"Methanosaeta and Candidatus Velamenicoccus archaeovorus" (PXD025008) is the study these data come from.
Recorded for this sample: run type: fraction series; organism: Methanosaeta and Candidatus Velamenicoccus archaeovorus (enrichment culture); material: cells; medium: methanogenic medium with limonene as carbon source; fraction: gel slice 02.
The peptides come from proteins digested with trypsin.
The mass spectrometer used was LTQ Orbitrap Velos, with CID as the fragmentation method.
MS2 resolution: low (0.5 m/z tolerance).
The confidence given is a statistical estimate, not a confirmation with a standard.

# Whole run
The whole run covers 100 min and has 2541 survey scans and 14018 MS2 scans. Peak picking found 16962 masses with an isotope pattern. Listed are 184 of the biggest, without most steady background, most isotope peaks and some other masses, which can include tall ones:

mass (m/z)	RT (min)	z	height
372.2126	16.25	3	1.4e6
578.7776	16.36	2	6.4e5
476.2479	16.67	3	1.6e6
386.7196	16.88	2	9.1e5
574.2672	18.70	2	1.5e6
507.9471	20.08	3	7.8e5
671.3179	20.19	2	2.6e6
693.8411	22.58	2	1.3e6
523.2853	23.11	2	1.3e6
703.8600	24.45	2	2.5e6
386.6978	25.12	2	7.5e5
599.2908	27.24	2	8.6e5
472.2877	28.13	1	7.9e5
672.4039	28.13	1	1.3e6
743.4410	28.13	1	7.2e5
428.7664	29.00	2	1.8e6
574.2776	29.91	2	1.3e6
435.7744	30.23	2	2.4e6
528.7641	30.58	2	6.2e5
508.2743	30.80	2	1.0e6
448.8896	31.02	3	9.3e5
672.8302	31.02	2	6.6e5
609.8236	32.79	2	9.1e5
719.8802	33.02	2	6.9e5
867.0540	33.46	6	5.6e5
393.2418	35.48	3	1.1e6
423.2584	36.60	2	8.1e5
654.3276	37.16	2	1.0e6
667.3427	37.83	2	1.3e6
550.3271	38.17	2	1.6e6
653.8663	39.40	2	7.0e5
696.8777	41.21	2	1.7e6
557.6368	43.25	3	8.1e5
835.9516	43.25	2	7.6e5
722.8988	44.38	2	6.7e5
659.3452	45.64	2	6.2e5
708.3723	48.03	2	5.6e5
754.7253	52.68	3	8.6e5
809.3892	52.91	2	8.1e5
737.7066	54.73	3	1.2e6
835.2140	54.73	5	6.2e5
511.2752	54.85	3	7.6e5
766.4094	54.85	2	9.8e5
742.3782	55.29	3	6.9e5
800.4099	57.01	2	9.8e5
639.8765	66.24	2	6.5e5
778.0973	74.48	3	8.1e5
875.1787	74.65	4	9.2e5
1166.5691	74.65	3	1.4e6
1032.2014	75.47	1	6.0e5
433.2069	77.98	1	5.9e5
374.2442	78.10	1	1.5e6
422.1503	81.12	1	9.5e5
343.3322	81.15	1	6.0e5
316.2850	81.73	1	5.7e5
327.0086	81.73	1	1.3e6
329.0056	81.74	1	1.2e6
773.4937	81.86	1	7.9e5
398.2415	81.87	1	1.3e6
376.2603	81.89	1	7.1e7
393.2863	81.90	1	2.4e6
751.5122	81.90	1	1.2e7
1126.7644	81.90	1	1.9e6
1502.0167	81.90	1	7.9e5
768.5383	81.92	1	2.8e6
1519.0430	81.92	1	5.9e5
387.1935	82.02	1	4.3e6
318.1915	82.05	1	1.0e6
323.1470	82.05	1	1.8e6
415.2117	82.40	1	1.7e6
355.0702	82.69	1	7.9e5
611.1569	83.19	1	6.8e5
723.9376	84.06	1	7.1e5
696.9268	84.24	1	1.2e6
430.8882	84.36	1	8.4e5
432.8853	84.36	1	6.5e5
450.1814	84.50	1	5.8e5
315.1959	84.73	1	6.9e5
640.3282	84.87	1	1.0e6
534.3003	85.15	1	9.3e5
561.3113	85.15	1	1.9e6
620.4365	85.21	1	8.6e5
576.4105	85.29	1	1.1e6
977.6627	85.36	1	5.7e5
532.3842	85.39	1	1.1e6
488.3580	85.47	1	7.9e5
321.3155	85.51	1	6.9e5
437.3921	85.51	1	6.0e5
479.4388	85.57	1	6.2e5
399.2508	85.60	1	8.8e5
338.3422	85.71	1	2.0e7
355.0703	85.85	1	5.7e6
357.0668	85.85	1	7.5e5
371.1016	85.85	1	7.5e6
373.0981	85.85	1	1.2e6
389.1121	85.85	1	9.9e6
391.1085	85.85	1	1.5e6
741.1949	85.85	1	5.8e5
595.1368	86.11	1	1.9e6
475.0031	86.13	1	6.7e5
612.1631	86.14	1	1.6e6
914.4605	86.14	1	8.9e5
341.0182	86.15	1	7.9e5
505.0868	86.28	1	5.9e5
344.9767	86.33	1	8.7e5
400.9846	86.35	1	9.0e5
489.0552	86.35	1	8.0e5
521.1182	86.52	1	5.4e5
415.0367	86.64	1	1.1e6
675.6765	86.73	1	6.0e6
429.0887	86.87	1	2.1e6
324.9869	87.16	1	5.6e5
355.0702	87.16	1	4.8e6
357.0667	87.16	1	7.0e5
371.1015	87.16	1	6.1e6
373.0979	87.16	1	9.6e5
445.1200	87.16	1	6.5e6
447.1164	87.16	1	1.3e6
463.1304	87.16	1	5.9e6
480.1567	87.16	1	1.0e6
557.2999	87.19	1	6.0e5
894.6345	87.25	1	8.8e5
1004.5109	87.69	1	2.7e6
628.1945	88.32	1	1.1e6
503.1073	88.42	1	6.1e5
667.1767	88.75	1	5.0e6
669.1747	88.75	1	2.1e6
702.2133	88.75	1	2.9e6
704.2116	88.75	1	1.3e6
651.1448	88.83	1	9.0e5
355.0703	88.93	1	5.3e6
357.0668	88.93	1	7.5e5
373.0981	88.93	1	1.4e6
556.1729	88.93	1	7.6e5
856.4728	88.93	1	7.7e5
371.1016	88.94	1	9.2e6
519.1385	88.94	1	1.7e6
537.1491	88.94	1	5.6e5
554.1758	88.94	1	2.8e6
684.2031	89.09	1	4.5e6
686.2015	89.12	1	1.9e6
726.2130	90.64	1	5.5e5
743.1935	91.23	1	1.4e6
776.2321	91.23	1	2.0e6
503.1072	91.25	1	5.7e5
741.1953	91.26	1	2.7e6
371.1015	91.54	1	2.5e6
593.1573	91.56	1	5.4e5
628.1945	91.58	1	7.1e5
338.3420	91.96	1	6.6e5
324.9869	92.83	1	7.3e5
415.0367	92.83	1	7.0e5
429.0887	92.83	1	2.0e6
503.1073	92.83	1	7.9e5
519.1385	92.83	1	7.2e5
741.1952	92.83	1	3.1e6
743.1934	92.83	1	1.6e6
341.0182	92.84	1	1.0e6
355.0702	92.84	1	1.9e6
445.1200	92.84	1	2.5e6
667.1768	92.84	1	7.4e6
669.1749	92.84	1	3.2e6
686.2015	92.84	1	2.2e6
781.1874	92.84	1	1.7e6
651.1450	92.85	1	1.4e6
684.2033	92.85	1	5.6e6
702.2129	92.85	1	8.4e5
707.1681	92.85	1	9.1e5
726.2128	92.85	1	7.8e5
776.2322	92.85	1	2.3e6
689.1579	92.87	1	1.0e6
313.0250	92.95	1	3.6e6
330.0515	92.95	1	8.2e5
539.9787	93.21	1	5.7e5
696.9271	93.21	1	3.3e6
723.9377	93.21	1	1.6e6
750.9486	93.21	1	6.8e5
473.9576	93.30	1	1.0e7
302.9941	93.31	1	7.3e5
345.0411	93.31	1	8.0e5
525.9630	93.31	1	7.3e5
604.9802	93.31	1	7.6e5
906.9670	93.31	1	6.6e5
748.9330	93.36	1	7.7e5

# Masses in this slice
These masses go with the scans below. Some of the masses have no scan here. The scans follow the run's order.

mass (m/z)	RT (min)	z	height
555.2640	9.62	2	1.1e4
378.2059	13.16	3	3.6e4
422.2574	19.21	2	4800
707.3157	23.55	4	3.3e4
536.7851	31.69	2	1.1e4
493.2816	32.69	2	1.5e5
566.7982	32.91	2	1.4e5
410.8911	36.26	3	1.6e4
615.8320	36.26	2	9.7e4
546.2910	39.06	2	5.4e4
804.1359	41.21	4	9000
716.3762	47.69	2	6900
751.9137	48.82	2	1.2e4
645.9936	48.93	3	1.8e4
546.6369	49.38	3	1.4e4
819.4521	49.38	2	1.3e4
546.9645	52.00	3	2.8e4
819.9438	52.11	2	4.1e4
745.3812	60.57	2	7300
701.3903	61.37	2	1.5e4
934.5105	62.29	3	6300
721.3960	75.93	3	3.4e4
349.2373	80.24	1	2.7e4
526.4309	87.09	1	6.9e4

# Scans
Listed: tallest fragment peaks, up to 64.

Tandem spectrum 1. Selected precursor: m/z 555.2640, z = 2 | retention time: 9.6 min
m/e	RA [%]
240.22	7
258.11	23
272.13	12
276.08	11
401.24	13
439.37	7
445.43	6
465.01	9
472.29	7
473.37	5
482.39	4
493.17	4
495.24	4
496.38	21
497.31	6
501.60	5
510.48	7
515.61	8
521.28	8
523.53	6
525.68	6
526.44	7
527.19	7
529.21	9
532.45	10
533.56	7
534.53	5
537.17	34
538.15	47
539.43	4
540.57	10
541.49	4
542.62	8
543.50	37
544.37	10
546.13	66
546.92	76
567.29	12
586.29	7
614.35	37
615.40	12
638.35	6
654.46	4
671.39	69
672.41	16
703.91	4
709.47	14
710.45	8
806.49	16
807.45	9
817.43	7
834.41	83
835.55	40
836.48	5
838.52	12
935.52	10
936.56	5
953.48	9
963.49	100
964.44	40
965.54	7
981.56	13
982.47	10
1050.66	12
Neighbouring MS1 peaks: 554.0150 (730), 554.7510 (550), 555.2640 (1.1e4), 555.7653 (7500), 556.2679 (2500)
Rank 1: RDEAAAGYEK (0.99)
Assigned peaks: b(9) at 963.49; b(8) at 834.41; b(7) at 671.39; parent-H2O^2 at 546.13; b(9) M+1 at 964.44; b(8) M+1 at 835.55; b(6) at 614.35; b(5) at 543.50; y(4) at 496.38; b(7) M+1 at 672.41; a(8) at 806.49; y(7) at 709.47; b(3) at 401.24; y(8) at 838.52; b(6) M+1 at 615.40; y(5) at 567.29; b(2) at 272.13; y(2) at 276.08; b(5) M+1 at 544.37; y(9)-H2O or a(9) at 935.52; y(9) at 953.48; y(7) M+1 at 710.45; b(4) at 472.29; b(8)-NH3 at 817.43; b(5)-NH3 at 526.44; y(3) at 439.37; a(6) at 586.29; y(6) at 638.35; y(4) M+1 at 497.31; b(7)-NH3 at 654.46

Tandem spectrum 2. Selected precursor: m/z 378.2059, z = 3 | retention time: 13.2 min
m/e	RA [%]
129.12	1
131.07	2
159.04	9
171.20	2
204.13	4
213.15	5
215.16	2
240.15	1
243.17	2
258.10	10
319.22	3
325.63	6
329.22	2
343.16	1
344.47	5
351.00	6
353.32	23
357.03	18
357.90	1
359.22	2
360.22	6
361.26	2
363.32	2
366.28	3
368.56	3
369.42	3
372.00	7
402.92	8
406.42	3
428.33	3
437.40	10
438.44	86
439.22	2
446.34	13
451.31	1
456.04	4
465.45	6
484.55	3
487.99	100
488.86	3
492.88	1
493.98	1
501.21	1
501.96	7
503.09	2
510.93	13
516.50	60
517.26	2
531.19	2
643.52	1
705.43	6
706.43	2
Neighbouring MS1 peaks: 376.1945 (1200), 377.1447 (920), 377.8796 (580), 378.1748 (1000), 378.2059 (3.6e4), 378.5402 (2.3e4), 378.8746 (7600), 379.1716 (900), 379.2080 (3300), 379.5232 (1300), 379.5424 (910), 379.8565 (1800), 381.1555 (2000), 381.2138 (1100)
Rank 1: TGVAVPM[+15.9949]KEGK (0.99)
Assigned peaks: y(9)^2 at 487.99; y(8)^2 at 438.44; y(10)^2 at 516.50; y(6)^2 at 353.32; b(3) at 258.10; b(2) at 159.04; y(7)^2 at 402.92; y(6) at 705.43; b(9)^2 at 465.45; y(2) at 204.13; b(5) at 428.33; b(4) at 329.22; y(6) M+1 at 706.43

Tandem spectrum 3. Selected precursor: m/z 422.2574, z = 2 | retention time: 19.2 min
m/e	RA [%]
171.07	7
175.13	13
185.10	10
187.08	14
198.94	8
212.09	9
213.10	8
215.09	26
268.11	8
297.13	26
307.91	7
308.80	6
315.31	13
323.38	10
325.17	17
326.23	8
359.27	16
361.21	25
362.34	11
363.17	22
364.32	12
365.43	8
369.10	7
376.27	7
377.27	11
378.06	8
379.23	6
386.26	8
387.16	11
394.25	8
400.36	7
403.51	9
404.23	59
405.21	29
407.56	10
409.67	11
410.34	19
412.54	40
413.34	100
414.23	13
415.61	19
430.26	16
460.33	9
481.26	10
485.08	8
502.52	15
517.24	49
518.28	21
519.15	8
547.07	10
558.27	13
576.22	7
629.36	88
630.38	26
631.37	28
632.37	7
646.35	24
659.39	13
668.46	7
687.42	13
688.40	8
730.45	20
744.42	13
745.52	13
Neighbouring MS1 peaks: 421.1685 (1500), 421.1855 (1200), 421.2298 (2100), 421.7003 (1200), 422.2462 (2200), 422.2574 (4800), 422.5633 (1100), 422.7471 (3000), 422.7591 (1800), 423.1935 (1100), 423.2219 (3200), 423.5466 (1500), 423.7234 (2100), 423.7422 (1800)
Rank 1: ITAQAIAR (0.80)
Assigned peaks: parent-H2O^2 at 413.34; y(6) at 629.36; b(2) at 215.09; y(6) M+1 at 630.38; y(7) at 730.45; y(4) at 430.26; y(3) at 359.27; a(2) at 187.08; y(5) at 558.27; y(1) at 175.13; y(6)^2 at 315.31; b(3)-H2O at 268.11; a(4) at 386.26

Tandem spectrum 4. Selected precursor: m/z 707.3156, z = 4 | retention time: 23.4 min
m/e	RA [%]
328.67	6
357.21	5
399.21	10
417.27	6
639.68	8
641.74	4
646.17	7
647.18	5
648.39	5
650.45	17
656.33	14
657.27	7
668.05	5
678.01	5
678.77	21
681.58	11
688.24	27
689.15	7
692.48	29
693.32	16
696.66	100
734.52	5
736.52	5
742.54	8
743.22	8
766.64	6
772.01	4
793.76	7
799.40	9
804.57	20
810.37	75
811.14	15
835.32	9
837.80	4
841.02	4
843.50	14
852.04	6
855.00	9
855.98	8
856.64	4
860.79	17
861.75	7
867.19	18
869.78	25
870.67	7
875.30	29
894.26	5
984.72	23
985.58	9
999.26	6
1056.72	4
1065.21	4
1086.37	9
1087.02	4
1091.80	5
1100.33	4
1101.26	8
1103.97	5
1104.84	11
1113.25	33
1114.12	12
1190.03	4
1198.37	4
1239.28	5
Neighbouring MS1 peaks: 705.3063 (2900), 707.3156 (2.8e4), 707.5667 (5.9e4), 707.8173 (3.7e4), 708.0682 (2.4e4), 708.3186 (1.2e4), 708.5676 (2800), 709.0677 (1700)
Rank 1: no peptide assigned

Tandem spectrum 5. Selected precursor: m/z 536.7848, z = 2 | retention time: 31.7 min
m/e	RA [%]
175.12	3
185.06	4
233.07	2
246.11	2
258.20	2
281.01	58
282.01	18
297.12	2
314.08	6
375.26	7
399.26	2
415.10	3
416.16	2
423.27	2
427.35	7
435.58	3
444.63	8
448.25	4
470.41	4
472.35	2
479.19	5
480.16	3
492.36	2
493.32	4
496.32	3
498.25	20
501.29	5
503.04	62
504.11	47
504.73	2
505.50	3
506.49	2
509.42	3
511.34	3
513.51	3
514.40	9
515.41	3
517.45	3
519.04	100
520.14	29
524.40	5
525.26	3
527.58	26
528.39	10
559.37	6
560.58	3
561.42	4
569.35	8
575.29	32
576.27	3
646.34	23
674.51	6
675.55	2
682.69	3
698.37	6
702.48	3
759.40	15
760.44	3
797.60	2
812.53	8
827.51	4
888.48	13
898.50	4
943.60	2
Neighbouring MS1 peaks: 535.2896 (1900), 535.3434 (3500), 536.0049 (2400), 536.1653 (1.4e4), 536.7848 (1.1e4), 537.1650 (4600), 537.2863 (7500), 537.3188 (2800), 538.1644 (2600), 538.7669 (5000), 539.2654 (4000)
Rank 1: ALELAAEEAR (0.99)
Assigned peaks: y(5) at 575.29; parent-H2O^2 at 527.58; y(6) at 646.34; b(5) at 498.25; y(7) at 759.40; y(8) at 888.48; b(6) at 569.35; b(4) at 427.35; y(3) at 375.26; b(7) at 698.37; b(3) at 314.08; y(9)^2 at 501.29; b(9) at 898.50; b(8) at 827.51; b(2) at 185.06; y(7) M+1 at 760.44; y(1) at 175.12; y(5) M+1 at 576.27; a(4) at 399.26; y(2) at 246.11

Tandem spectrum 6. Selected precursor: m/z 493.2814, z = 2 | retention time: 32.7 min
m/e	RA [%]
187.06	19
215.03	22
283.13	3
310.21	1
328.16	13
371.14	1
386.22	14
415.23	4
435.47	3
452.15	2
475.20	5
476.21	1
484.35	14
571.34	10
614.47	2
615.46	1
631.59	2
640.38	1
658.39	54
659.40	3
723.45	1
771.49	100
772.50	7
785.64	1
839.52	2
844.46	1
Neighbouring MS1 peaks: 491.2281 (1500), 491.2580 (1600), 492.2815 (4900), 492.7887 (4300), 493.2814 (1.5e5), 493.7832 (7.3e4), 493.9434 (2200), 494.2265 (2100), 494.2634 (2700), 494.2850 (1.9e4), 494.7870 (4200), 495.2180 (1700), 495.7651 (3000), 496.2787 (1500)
Rank 1: DVISPVVEK (0.99)
Assigned peaks: y(7) at 771.49; y(6) at 658.39; b(2) at 215.03; a(2) at 187.06; parent-H2O^2 at 484.35; y(7)^2 at 386.22; b(3) at 328.16; y(5) at 571.34; y(7) M+1 at 772.50; b(4) at 415.23; y(6) M+1 at 659.40; b(8) at 839.52; y(6)-H2O at 640.38; b(3)-H2O at 310.21

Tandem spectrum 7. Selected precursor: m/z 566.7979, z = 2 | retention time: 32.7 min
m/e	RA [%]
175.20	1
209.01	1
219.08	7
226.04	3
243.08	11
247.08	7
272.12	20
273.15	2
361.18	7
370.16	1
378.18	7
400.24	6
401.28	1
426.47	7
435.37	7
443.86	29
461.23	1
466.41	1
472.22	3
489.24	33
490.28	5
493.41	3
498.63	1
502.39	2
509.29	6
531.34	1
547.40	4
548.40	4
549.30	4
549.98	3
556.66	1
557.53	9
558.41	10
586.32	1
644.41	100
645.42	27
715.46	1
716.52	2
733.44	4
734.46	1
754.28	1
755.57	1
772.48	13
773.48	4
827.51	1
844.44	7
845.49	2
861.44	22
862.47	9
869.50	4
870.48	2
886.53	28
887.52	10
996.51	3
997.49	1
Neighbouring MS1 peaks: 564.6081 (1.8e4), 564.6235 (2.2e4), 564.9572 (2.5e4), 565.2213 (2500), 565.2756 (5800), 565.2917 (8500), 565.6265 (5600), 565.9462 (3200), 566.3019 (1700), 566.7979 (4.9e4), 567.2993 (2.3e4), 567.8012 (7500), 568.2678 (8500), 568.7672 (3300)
Rank 1: FVNQPFQPR (0.99)
Assigned peaks: y(5) at 644.41; b(4) at 489.24; y(7)^2 at 443.86; y(7) at 886.53; y(5) M+1 at 645.42; b(7) at 861.44; y(2) at 272.12; y(6) at 772.48; y(7) M+1 at 887.52; parent-H2O^2 at 557.53; b(7) M+1 at 862.47; b(7)-NH3 at 844.44; b(2) at 247.08; a(2) at 219.08; b(3) at 361.18; y(3) at 400.24; b(4) M+1 at 490.28; b(6) at 733.44; y(7)-NH3 at 869.50; y(6) M+1 at 773.48; y(4) at 547.40; b(4)-NH3 at 472.22; y(8)^2 at 493.41; b(7)-NH3 M+1 at 845.49; y(7)-NH3 M+1 at 870.48; b(6) M+1 at 734.46; y(3) M+1 at 401.28

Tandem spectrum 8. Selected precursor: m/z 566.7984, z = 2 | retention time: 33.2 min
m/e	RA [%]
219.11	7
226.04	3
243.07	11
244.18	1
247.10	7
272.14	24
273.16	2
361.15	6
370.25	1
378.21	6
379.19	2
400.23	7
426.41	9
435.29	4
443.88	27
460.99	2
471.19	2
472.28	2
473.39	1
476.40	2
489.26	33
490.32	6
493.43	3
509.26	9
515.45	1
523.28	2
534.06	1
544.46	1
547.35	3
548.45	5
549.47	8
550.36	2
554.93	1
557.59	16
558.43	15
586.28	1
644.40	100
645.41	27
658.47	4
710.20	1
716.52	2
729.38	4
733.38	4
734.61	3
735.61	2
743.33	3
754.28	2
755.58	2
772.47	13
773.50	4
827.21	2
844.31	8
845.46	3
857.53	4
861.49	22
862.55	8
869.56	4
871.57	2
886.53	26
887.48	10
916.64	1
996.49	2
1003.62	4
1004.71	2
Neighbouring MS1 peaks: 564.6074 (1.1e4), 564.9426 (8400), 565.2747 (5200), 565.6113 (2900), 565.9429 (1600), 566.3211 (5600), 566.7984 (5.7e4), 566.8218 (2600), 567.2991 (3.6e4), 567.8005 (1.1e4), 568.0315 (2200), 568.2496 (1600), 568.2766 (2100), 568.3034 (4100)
The same precursor as scan 7 and at about the same time. The peaks in common include that scan's y(2), y(3), y(4), y(5), y(6), y(7), y(7)^2 and y(8)^2.
Rank 1: FVNQPFQPR (0.99)
Assigned peaks: y(5) at 644.40; b(4) at 489.26; y(5) M+1 at 645.41; y(7)^2 at 443.88; y(7) at 886.53; y(2) at 272.14; b(7) at 861.49; parent-H2O^2 at 557.59; y(6) at 772.47; y(7) M+1 at 887.48; b(7) M+1 at 862.55; b(2) at 247.10; a(2) at 219.11; y(3) at 400.23; b(4) M+1 at 490.32; b(3) at 361.15; b(6) at 733.38; y(6) M+1 at 773.50; y(8)^2 at 493.43; y(4) at 547.35; b(4)-NH3 at 472.28; b(5) at 586.28

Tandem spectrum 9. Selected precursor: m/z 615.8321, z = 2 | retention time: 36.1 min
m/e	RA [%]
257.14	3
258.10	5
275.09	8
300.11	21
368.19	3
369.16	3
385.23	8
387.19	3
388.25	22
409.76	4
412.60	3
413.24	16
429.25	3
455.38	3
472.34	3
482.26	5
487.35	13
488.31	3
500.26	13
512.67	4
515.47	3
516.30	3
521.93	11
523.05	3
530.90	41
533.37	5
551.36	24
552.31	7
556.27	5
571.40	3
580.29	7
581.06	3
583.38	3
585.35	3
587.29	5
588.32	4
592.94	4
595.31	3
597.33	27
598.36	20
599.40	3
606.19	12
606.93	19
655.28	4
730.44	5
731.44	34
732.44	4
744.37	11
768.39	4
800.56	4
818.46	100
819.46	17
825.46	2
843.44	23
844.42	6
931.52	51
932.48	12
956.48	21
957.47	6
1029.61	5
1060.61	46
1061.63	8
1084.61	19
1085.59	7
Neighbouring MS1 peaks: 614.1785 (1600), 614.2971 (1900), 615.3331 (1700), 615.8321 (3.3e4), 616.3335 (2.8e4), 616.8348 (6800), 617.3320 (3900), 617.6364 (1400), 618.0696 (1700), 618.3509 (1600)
Rank 1: AVEISDEVIQK (0.99)
Assigned peaks: y(7) at 818.46; y(8) at 931.52; y(9) at 1060.61; y(9)^2 at 530.90; y(6) at 731.44; b(6)-H2O at 597.33; b(8) at 843.44; y(3) at 388.25; b(9) at 956.48; b(3) at 300.11; parent-H2O^2 at 606.93; b(10) at 1084.61; y(7) M+1 at 819.46; b(4) at 413.24; y(4) at 487.35; b(5) at 500.26; y(8) M+1 at 932.48; b(7) at 744.37; y(9)-H2O^2 at 521.93; a(4) at 385.23; y(9) M+1 at 1061.63; y(2) at 275.09; b(10) M+1 at 1085.59; y(10)^2 at 580.29; b(9) M+1 at 957.47; b(8) M+1 at 844.42; a(6) at 587.29; y(2)-NH3 at 258.10; b(5)-H2O at 482.26; y(6) M+1 at 732.44; y(7)^2 at 409.76; a(5) at 472.34; y(2)-H2O at 257.14; y(4) M+1 at 488.31; b(8)-H2O at 825.46

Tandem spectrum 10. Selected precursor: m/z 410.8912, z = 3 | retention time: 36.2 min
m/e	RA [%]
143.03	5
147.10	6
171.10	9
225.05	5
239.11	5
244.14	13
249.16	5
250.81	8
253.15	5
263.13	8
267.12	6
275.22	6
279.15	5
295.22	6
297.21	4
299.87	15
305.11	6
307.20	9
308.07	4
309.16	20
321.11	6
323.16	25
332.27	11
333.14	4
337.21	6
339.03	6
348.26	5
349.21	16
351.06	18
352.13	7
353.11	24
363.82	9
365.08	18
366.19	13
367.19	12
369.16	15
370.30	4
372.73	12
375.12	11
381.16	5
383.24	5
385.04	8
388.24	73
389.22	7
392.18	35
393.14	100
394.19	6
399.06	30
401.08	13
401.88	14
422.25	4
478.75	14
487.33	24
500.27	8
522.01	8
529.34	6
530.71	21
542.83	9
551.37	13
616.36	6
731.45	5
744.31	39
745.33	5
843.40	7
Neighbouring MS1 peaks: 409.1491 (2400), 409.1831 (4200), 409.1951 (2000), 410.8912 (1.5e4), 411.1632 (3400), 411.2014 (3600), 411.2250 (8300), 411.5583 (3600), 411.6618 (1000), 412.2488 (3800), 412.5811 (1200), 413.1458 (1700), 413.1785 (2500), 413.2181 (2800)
Same neutral mass as scan 9, in a different charge state and at about the same time. The peaks in common include scan 9's b(5), b(7), b(8), y(2), y(3), y(4), y(6) and y(9)^2.
Rank 1: AVEISDEVIQK (0.99)
Assigned peaks: y(3) at 388.24; b(7) at 744.31; y(4) at 487.33; y(9)^2 at 530.71; y(5)^2 at 309.16; b(9)^2 at 478.75; y(4)^2 at 244.14; b(7)^2 at 372.73; b(2) at 171.10; b(10)^2 at 542.83; b(7)-H2O^2 at 363.82; b(5) at 500.27; b(5)^2 at 250.81; y(3) M+1 at 389.22; b(8) at 843.40; y(5) at 616.36; y(2) at 275.22; y(1) at 147.10; y(6) at 731.45; a(2) at 143.03; b(7) M+1 at 745.33; b(8)^2 at 422.25

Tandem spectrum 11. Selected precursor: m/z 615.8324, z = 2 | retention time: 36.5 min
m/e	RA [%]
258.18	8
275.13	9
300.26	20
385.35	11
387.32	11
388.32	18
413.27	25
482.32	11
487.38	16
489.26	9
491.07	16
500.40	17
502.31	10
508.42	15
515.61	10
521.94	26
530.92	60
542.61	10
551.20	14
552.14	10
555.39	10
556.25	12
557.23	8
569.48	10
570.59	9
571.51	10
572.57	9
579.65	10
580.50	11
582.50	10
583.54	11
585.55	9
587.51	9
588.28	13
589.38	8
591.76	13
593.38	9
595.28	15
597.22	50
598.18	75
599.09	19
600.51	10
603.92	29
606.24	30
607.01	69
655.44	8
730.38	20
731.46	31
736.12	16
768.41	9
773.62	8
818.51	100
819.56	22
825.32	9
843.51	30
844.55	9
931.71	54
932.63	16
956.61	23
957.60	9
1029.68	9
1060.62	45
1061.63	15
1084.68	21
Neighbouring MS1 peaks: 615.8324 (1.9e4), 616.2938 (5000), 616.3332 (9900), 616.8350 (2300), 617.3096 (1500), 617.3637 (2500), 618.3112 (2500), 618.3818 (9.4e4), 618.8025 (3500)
The same precursor as scan 9 and at about the same time. The peaks in common include that scan's y(3), y(4), y(6), y(7), y(8), y(9), y(9)^2 and y(10)^2.
Rank 1: AVEISDEVIQK (0.99)
Assigned peaks: y(7) at 818.51; parent-H2O^2 at 607.01; y(9)^2 at 530.92; y(8) at 931.71; y(9) at 1060.62; y(6) at 731.46; b(8) at 843.51; b(4) at 413.27; b(9) at 956.61; y(7) M+1 at 819.56; b(10) at 1084.68; b(3) at 300.26; y(3) at 388.32; b(5) at 500.40; y(4) at 487.38; y(8) M+1 at 932.63; y(9) M+1 at 1061.63; b(5)-H2O at 482.32; a(4) at 385.35; y(10)^2 at 580.50; b(8) M+1 at 844.55; b(9) M+1 at 957.60; y(2) at 275.13

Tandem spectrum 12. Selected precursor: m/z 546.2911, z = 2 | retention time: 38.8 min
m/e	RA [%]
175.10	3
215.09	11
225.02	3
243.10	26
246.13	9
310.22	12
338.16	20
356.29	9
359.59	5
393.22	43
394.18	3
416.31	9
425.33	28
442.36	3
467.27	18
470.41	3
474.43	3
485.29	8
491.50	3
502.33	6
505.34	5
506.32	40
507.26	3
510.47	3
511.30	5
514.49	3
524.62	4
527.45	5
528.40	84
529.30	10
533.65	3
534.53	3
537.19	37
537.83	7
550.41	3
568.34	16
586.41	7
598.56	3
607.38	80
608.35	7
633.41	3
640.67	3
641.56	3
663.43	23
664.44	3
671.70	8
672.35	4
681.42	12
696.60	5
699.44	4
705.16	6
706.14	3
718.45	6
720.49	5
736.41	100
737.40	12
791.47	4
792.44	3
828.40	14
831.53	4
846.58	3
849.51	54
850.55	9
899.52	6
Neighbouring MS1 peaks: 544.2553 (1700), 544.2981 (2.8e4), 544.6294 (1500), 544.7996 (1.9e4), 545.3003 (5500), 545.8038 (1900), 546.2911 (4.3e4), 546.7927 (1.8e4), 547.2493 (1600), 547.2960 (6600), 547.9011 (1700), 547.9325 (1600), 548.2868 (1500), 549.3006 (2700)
Rank 1: ELIETIM[+15.9949]AR (0.99)
Assigned peaks: y(6) at 736.41; y(5) at 607.38; y(7) at 849.51; y(3) at 393.22; y(4) at 506.32; parent-H2O^2 at 537.19; y(7)^2 at 425.33; b(2) at 243.10; b(3)-H2O at 338.16; b(4)-H2O at 467.27; b(5)-H2O at 568.34; b(7)-H2O at 828.40; y(6) M+1 at 737.40; b(6)-H2O at 681.42; a(2) at 215.09; b(3) at 356.29; y(7) M+1 at 850.55; y(2) at 246.13; y(7)-H2O^2 at 416.31; b(4) at 485.29; b(5) at 586.41; y(5) M+1 at 608.35; y(6)-H2O at 718.45; b(8)-H2O at 899.52; b(6) at 699.44; y(7)-H2O at 831.53; b(7) at 846.58; y(3) M+1 at 394.18; y(1) at 175.10; y(4) M+1 at 507.26

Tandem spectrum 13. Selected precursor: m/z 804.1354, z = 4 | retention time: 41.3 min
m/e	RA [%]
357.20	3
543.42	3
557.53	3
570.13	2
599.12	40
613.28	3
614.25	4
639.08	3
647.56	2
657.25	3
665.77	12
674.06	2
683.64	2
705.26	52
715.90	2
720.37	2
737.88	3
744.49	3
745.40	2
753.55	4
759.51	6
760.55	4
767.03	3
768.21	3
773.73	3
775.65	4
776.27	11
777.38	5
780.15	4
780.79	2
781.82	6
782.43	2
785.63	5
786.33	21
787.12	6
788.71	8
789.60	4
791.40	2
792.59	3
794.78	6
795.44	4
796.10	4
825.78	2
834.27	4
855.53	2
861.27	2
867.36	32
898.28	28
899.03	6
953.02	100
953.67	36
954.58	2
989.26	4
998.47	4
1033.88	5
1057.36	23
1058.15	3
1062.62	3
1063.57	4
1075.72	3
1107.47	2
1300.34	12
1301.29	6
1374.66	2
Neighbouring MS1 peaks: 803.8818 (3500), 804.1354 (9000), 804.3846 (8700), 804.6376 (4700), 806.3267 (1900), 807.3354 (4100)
Rank 1: no reliable match

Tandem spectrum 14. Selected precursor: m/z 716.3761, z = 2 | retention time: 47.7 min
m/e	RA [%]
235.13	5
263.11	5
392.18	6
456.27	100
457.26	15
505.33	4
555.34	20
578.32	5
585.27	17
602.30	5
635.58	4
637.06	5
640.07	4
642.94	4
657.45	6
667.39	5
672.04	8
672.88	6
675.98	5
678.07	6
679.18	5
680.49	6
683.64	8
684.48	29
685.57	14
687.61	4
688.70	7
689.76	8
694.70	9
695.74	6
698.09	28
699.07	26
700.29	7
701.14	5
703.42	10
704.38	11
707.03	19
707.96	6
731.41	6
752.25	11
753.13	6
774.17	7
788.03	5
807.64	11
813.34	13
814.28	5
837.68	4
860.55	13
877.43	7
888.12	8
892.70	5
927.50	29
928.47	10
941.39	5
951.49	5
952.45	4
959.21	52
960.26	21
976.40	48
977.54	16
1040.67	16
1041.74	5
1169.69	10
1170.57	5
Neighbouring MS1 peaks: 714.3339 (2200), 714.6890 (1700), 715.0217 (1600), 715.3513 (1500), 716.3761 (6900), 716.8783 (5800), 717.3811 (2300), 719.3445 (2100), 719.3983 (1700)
Rank 1: VYELNEEVPLAR (0.99)
Assigned peaks: y(4) at 456.27; b(8) at 976.40; y(6) at 684.48; y(8) at 927.50; y(5) at 555.34; y(10)^2 at 585.27; b(8) M+1 at 977.54; y(9) at 1040.67; y(4) M+1 at 457.26; y(6) M+1 at 685.57; y(7) at 813.34; y(8) M+1 at 928.47; y(10) at 1169.69; b(7) at 877.43; b(3) at 392.18; b(6)-NH3 at 731.41; y(9) M+1 at 1041.74; b(5)-NH3 at 602.30; a(2) at 235.13; y(7) M+1 at 814.28; y(10) M+1 at 1170.57; b(2) at 263.11; b(4) at 505.33

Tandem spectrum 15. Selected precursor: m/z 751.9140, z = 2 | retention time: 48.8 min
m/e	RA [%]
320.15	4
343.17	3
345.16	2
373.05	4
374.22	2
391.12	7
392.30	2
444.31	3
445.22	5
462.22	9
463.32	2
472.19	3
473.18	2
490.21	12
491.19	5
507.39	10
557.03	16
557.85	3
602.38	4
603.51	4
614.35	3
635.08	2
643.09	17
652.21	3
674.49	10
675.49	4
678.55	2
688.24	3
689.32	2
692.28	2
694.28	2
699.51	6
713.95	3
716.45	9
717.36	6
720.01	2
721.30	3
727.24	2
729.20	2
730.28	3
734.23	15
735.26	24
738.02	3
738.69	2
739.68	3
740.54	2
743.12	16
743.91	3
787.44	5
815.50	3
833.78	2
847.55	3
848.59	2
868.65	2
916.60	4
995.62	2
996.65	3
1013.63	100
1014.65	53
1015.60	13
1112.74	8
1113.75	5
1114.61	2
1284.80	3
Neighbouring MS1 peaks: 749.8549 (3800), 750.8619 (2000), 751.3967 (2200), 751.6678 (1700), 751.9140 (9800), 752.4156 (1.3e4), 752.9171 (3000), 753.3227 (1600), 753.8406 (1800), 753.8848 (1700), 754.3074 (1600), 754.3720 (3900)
Rank 1: AFGDVPEIANTLKK (0.99)
Assigned peaks: y(9) at 1013.63; y(9) M+1 at 1014.65; y(12)^2 at 643.09; parent-H2O^2 at 743.12; y(10)^2 at 557.03; b(5) at 490.21; y(9)^2 at 507.39; y(6) at 674.49; a(5) at 462.22; b(7) at 716.45; y(10) at 1112.74; b(4) at 391.12; y(7) at 787.44; b(5) M+1 at 491.19; y(10) M+1 at 1113.75; y(8) at 916.60; y(6) M+1 at 675.49; b(5)-H2O at 472.19; y(12) at 1284.80; b(4) M+1 at 392.30; y(9)-H2O at 995.62

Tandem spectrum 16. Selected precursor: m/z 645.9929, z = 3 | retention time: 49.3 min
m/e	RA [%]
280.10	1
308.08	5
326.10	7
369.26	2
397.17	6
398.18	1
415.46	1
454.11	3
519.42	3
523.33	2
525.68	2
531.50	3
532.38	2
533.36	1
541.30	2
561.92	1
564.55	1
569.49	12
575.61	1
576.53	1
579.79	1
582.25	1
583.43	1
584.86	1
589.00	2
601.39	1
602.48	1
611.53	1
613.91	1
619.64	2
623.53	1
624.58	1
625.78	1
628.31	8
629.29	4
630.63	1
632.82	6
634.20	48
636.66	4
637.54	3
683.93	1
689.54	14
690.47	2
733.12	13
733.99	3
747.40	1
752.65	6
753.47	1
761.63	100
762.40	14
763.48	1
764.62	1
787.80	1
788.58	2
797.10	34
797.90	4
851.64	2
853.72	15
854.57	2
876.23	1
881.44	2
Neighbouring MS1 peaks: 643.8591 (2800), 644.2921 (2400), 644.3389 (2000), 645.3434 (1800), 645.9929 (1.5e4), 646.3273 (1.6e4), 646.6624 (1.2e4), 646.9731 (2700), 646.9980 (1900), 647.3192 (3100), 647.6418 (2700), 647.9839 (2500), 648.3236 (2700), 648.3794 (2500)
Rank 1: ETLAGSLNISM[+15.9949]EELEKR (0.99)
Assigned peaks: y(13)^2 at 761.63; y(14)^2 at 797.10; y(15)^2 at 853.72; y(11)^2 at 689.54; y(12)^2 at 733.12; y(15)^3 at 569.49; b(3)-H2O at 326.10; b(4)-H2O at 397.17; y(10)^2 at 632.82; y(8)^2 at 519.42; b(4)-H2O M+1 at 398.18

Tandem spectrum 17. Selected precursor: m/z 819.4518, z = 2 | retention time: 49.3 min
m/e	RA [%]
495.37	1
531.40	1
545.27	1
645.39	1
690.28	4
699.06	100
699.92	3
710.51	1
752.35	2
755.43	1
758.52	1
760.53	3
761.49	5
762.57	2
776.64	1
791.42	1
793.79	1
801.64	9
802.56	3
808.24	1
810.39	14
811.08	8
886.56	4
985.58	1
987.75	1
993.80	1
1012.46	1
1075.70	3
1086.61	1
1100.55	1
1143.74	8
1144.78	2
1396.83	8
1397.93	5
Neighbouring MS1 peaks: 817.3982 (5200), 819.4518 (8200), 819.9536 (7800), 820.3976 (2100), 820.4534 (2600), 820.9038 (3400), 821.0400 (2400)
Rank 1: QIPGVGTVQLNGGLER (0.99)
Assigned peaks: y(14)^2 at 699.06; parent-H2O^2 at 810.39; y(14) at 1396.83; y(11) at 1143.74; y(14) M+1 at 1397.93; y(8) at 886.56; y(11) M+1 at 1144.78; b(5) at 495.37; y(7) at 758.52; y(6) at 645.39; y(5) at 531.40

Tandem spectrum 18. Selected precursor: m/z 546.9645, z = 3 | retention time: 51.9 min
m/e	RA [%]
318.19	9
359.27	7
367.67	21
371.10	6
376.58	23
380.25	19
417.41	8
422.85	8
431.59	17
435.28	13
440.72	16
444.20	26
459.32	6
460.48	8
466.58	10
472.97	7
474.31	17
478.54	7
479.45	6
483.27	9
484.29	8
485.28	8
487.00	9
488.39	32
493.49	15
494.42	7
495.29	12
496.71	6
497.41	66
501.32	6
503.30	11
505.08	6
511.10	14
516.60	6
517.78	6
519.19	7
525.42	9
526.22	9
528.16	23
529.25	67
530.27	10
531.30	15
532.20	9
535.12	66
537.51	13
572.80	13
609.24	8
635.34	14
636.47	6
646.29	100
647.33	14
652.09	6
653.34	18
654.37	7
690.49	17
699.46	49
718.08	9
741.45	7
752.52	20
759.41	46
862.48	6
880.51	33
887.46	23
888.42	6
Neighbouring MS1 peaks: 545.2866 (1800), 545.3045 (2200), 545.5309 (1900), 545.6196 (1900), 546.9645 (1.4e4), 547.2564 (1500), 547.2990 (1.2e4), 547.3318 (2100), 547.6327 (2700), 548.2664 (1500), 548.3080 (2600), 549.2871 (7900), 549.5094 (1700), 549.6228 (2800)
Against scan 17, the neutral mass is about 0.98 Da heavier. The peaks in common include scan 17's b(5), y(5) and y(14)^2.
Rank 1: QIPGVGTVQLN[+0.9840]GGLER (0.98)
Assigned peaks: y(6) at 646.29; b(10)^2 at 497.41; y(14)^2 at 699.46; y(7) at 759.41; b(9) at 880.51; b(10)-H2O^2 at 488.39; y(8)^2 at 444.20; y(8) at 887.46; b(8) at 752.52; y(7)^2 at 380.25; b(7) at 653.34; y(4) at 474.31; b(9)^2 at 440.72; y(5) at 531.30; y(6) M+1 at 647.33; b(7)-H2O at 635.34; y(11)^2 at 572.80; b(5) at 495.29; y(7)-H2O at 741.45; b(7) M+1 at 654.37; b(7)-H2O M+1 at 636.47; b(9)-H2O at 862.48; y(8) M+1 at 888.42

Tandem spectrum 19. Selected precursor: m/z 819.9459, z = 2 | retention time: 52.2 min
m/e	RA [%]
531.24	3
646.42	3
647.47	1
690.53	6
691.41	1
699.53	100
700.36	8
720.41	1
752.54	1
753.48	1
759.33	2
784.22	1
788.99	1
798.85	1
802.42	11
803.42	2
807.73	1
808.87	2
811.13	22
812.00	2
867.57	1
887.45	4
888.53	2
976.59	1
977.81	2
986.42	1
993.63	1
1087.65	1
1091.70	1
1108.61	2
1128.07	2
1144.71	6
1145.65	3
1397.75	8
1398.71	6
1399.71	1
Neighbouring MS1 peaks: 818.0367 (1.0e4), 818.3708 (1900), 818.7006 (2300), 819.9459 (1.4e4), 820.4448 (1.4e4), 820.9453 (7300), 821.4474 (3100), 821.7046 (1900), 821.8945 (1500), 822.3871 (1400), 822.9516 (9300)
Same neutral mass as scan 18, in a different charge state and at about the same time. Recurring here: scan 18's y(5), y(6), y(7), y(8) and y(14)^2.
Rank 1: QIPGVGTVQLN[+0.9840]GGLER (0.99)
Assigned peaks: y(14)^2 at 699.53; parent-H2O^2 at 811.13; y(14) at 1397.75; y(14) M+1 at 1398.71; y(11) at 1144.71; y(14)-H2O^2 at 690.53; y(8) at 887.45; y(5) at 531.24; y(6) at 646.42; y(11) M+1 at 1145.65; y(7) at 759.33; y(8) M+1 at 888.53; y(6) M+1 at 647.47

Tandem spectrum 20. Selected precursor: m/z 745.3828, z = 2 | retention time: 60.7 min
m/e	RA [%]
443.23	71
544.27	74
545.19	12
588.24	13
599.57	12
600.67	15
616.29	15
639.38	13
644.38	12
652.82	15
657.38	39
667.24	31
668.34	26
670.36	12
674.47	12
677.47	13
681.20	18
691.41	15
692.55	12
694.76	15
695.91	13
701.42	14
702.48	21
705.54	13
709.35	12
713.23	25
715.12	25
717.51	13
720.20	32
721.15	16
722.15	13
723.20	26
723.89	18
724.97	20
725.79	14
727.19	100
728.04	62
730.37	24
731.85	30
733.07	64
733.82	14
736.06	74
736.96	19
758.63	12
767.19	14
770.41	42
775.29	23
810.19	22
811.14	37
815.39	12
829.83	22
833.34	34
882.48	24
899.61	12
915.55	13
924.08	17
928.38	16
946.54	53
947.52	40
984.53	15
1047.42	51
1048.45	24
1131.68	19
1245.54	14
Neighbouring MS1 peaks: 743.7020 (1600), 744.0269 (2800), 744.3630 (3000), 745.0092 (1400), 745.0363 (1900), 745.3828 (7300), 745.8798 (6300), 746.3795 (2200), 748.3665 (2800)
Rank 1: DGGEFDVLLTPQAK (0.90)
Assigned peaks: y(5) at 544.27; parent-H2O^2 at 736.06; y(4) at 443.23; b(9) at 946.54; b(10) at 1047.42; y(7) at 770.41; b(9) M+1 at 947.52; y(6) at 657.38; b(8) at 833.34; b(7) at 720.20; b(10) M+1 at 1048.45; y(10) at 1131.68; b(7) M+1 at 721.15; b(9)-H2O at 928.38; y(9) at 984.53; y(6)-H2O at 639.38; y(5) M+1 at 545.19; b(8)-H2O at 815.39

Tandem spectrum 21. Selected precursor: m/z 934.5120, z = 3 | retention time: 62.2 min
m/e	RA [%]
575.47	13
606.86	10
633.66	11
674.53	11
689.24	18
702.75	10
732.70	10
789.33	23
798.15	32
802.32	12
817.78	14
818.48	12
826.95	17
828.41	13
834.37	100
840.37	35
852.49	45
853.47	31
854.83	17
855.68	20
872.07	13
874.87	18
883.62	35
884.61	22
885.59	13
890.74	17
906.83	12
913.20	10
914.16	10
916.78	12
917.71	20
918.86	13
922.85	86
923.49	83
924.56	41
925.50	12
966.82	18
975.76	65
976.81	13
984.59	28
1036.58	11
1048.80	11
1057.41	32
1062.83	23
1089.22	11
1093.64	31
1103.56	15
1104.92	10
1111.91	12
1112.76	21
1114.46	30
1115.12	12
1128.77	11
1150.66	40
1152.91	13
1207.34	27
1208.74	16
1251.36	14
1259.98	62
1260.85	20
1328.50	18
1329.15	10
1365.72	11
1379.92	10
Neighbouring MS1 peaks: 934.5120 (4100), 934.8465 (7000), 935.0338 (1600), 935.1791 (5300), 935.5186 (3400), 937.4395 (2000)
Rank 1: IGLPVVVRPAYTLGGTGGGIAYNGEELK (0.99)
Assigned peaks: y(8) at 923.49; b(21)^2 at 975.76; y(25)^2 at 1259.98; y(7) at 852.49; y(8) M+1 at 924.56; y(11) at 1150.66; b(19)^2 at 883.62; y(25)^3 at 840.37; b(16)^2 at 798.15; b(22)^2 at 1057.41; y(10) at 1093.64; y(7) M+1 at 853.47; b(23)^2 at 1114.46; y(20)^2 at 984.59; b(25)^2 at 1207.34; y(21)^2 at 1062.83; b(27)^2 at 1328.50; y(5) at 575.47; y(14) at 1365.72; y(9) at 1036.58; b(13) at 1379.92

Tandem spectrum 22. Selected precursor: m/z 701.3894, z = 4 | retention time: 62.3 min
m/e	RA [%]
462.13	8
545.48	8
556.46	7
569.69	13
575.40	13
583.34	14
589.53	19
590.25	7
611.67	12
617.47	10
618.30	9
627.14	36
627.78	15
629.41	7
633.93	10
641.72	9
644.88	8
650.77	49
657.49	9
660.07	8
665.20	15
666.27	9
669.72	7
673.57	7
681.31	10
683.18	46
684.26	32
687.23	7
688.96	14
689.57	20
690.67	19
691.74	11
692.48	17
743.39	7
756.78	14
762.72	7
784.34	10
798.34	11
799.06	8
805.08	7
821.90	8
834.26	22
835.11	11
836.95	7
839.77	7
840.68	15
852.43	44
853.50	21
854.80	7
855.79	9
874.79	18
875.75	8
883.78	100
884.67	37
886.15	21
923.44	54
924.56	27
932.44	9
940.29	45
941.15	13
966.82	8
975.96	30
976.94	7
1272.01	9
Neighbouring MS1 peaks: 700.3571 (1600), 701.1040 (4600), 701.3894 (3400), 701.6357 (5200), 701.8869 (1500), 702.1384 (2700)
Rank 1: IGLPVVVRPAYTLGGTGGGIAYNGEELK at M+1 (0.90)
Assigned peaks: b(19)^2 at 883.78; y(8) at 923.44; y(14)^2 at 683.18; b(20)^2 at 940.29; y(7) at 852.43; b(21)^2 at 975.96; y(8) M+1 at 924.56; y(7) M+1 at 853.50; y(6) at 689.57; b(11)^2 at 583.34; y(5) at 575.40; b(16)^2 at 798.34; b(12)^2 at 633.93; b(26)^2 at 1272.01

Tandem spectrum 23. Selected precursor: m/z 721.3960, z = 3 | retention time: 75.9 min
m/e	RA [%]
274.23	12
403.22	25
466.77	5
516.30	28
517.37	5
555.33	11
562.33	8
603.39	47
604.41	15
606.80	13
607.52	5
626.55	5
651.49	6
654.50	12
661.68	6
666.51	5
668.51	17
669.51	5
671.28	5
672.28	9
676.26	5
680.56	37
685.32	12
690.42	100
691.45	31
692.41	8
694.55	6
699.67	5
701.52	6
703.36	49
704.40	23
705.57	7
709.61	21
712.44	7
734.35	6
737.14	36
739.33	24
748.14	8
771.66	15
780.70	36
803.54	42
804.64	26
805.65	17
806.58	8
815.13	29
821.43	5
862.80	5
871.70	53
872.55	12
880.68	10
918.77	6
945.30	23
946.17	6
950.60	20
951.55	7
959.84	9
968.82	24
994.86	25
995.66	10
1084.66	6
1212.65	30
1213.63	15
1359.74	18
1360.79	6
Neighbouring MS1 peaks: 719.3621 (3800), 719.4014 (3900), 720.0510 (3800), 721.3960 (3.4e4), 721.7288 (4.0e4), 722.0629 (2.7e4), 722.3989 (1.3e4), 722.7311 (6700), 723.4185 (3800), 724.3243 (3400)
Rank 1: IITNLLADETGAFLSSLEVR (0.99)
Assigned peaks: y(6) at 690.42; b(17)-H2O^2 at 871.70; y(13)-H2O^2 at 703.36; y(5) at 603.39; y(7) at 803.54; b(13)^2 at 680.56; b(15)^2 at 780.70; b(14)^2 at 737.14; y(6) M+1 at 691.45; b(12) at 1212.65; b(16)-H2O^2 at 815.13; y(4) at 516.30; y(3) at 403.22; b(19)^2 at 994.86; y(18)^2 at 968.82; b(18)^2 at 945.30; y(8) at 950.60; b(13) at 1359.74; b(6) at 668.51; b(15)-H2O^2 at 771.66; y(5) M+1 at 604.41; b(12) M+1 at 1213.63; b(12)^2 at 606.80; y(2) at 274.23; b(5) at 555.33; b(17)^2 at 880.68; y(14)^2 at 748.14; b(11)-H2O^2 at 562.33; y(13)^2 at 712.44; y(8) M+1 at 951.55; b(13) M+1 at 1360.79; b(10) at 1084.66; b(6)-NH3 at 651.49; b(6) M+1 at 669.51; y(4) M+1 at 517.37

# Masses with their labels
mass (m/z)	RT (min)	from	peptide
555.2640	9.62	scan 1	RDEAAAGYEK
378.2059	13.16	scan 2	TGVAVPM[+15.9949]KEGK
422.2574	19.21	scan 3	ITAQAIAR (uncertain)
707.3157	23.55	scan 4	no label
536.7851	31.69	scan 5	ALELAAEEAR
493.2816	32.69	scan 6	DVISPVVEK
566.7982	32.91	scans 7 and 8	FVNQPFQPR
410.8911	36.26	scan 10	AVEISDEVIQK
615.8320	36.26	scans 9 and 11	AVEISDEVIQK
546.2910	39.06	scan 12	ELIETIM[+15.9949]AR
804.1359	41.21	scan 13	no label
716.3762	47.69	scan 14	VYELNEEVPLAR
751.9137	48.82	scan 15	AFGDVPEIANTLKK
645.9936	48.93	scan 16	ETLAGSLNISM[+15.9949]EELEKR
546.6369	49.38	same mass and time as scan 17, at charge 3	QIPGVGTVQLNGGLER
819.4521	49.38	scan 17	QIPGVGTVQLNGGLER
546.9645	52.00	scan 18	QIPGVGTVQLN[+0.9840]GGLER
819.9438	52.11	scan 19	QIPGVGTVQLN[+0.9840]GGLER
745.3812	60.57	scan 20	DGGEFDVLLTPQAK
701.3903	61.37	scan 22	IGLPVVVRPAYTLGGTGGGIAYNGEELK at M+1
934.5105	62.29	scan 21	IGLPVVVRPAYTLGGTGGGIAYNGEELK
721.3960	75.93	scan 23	IITNLLADETGAFLSSLEVR
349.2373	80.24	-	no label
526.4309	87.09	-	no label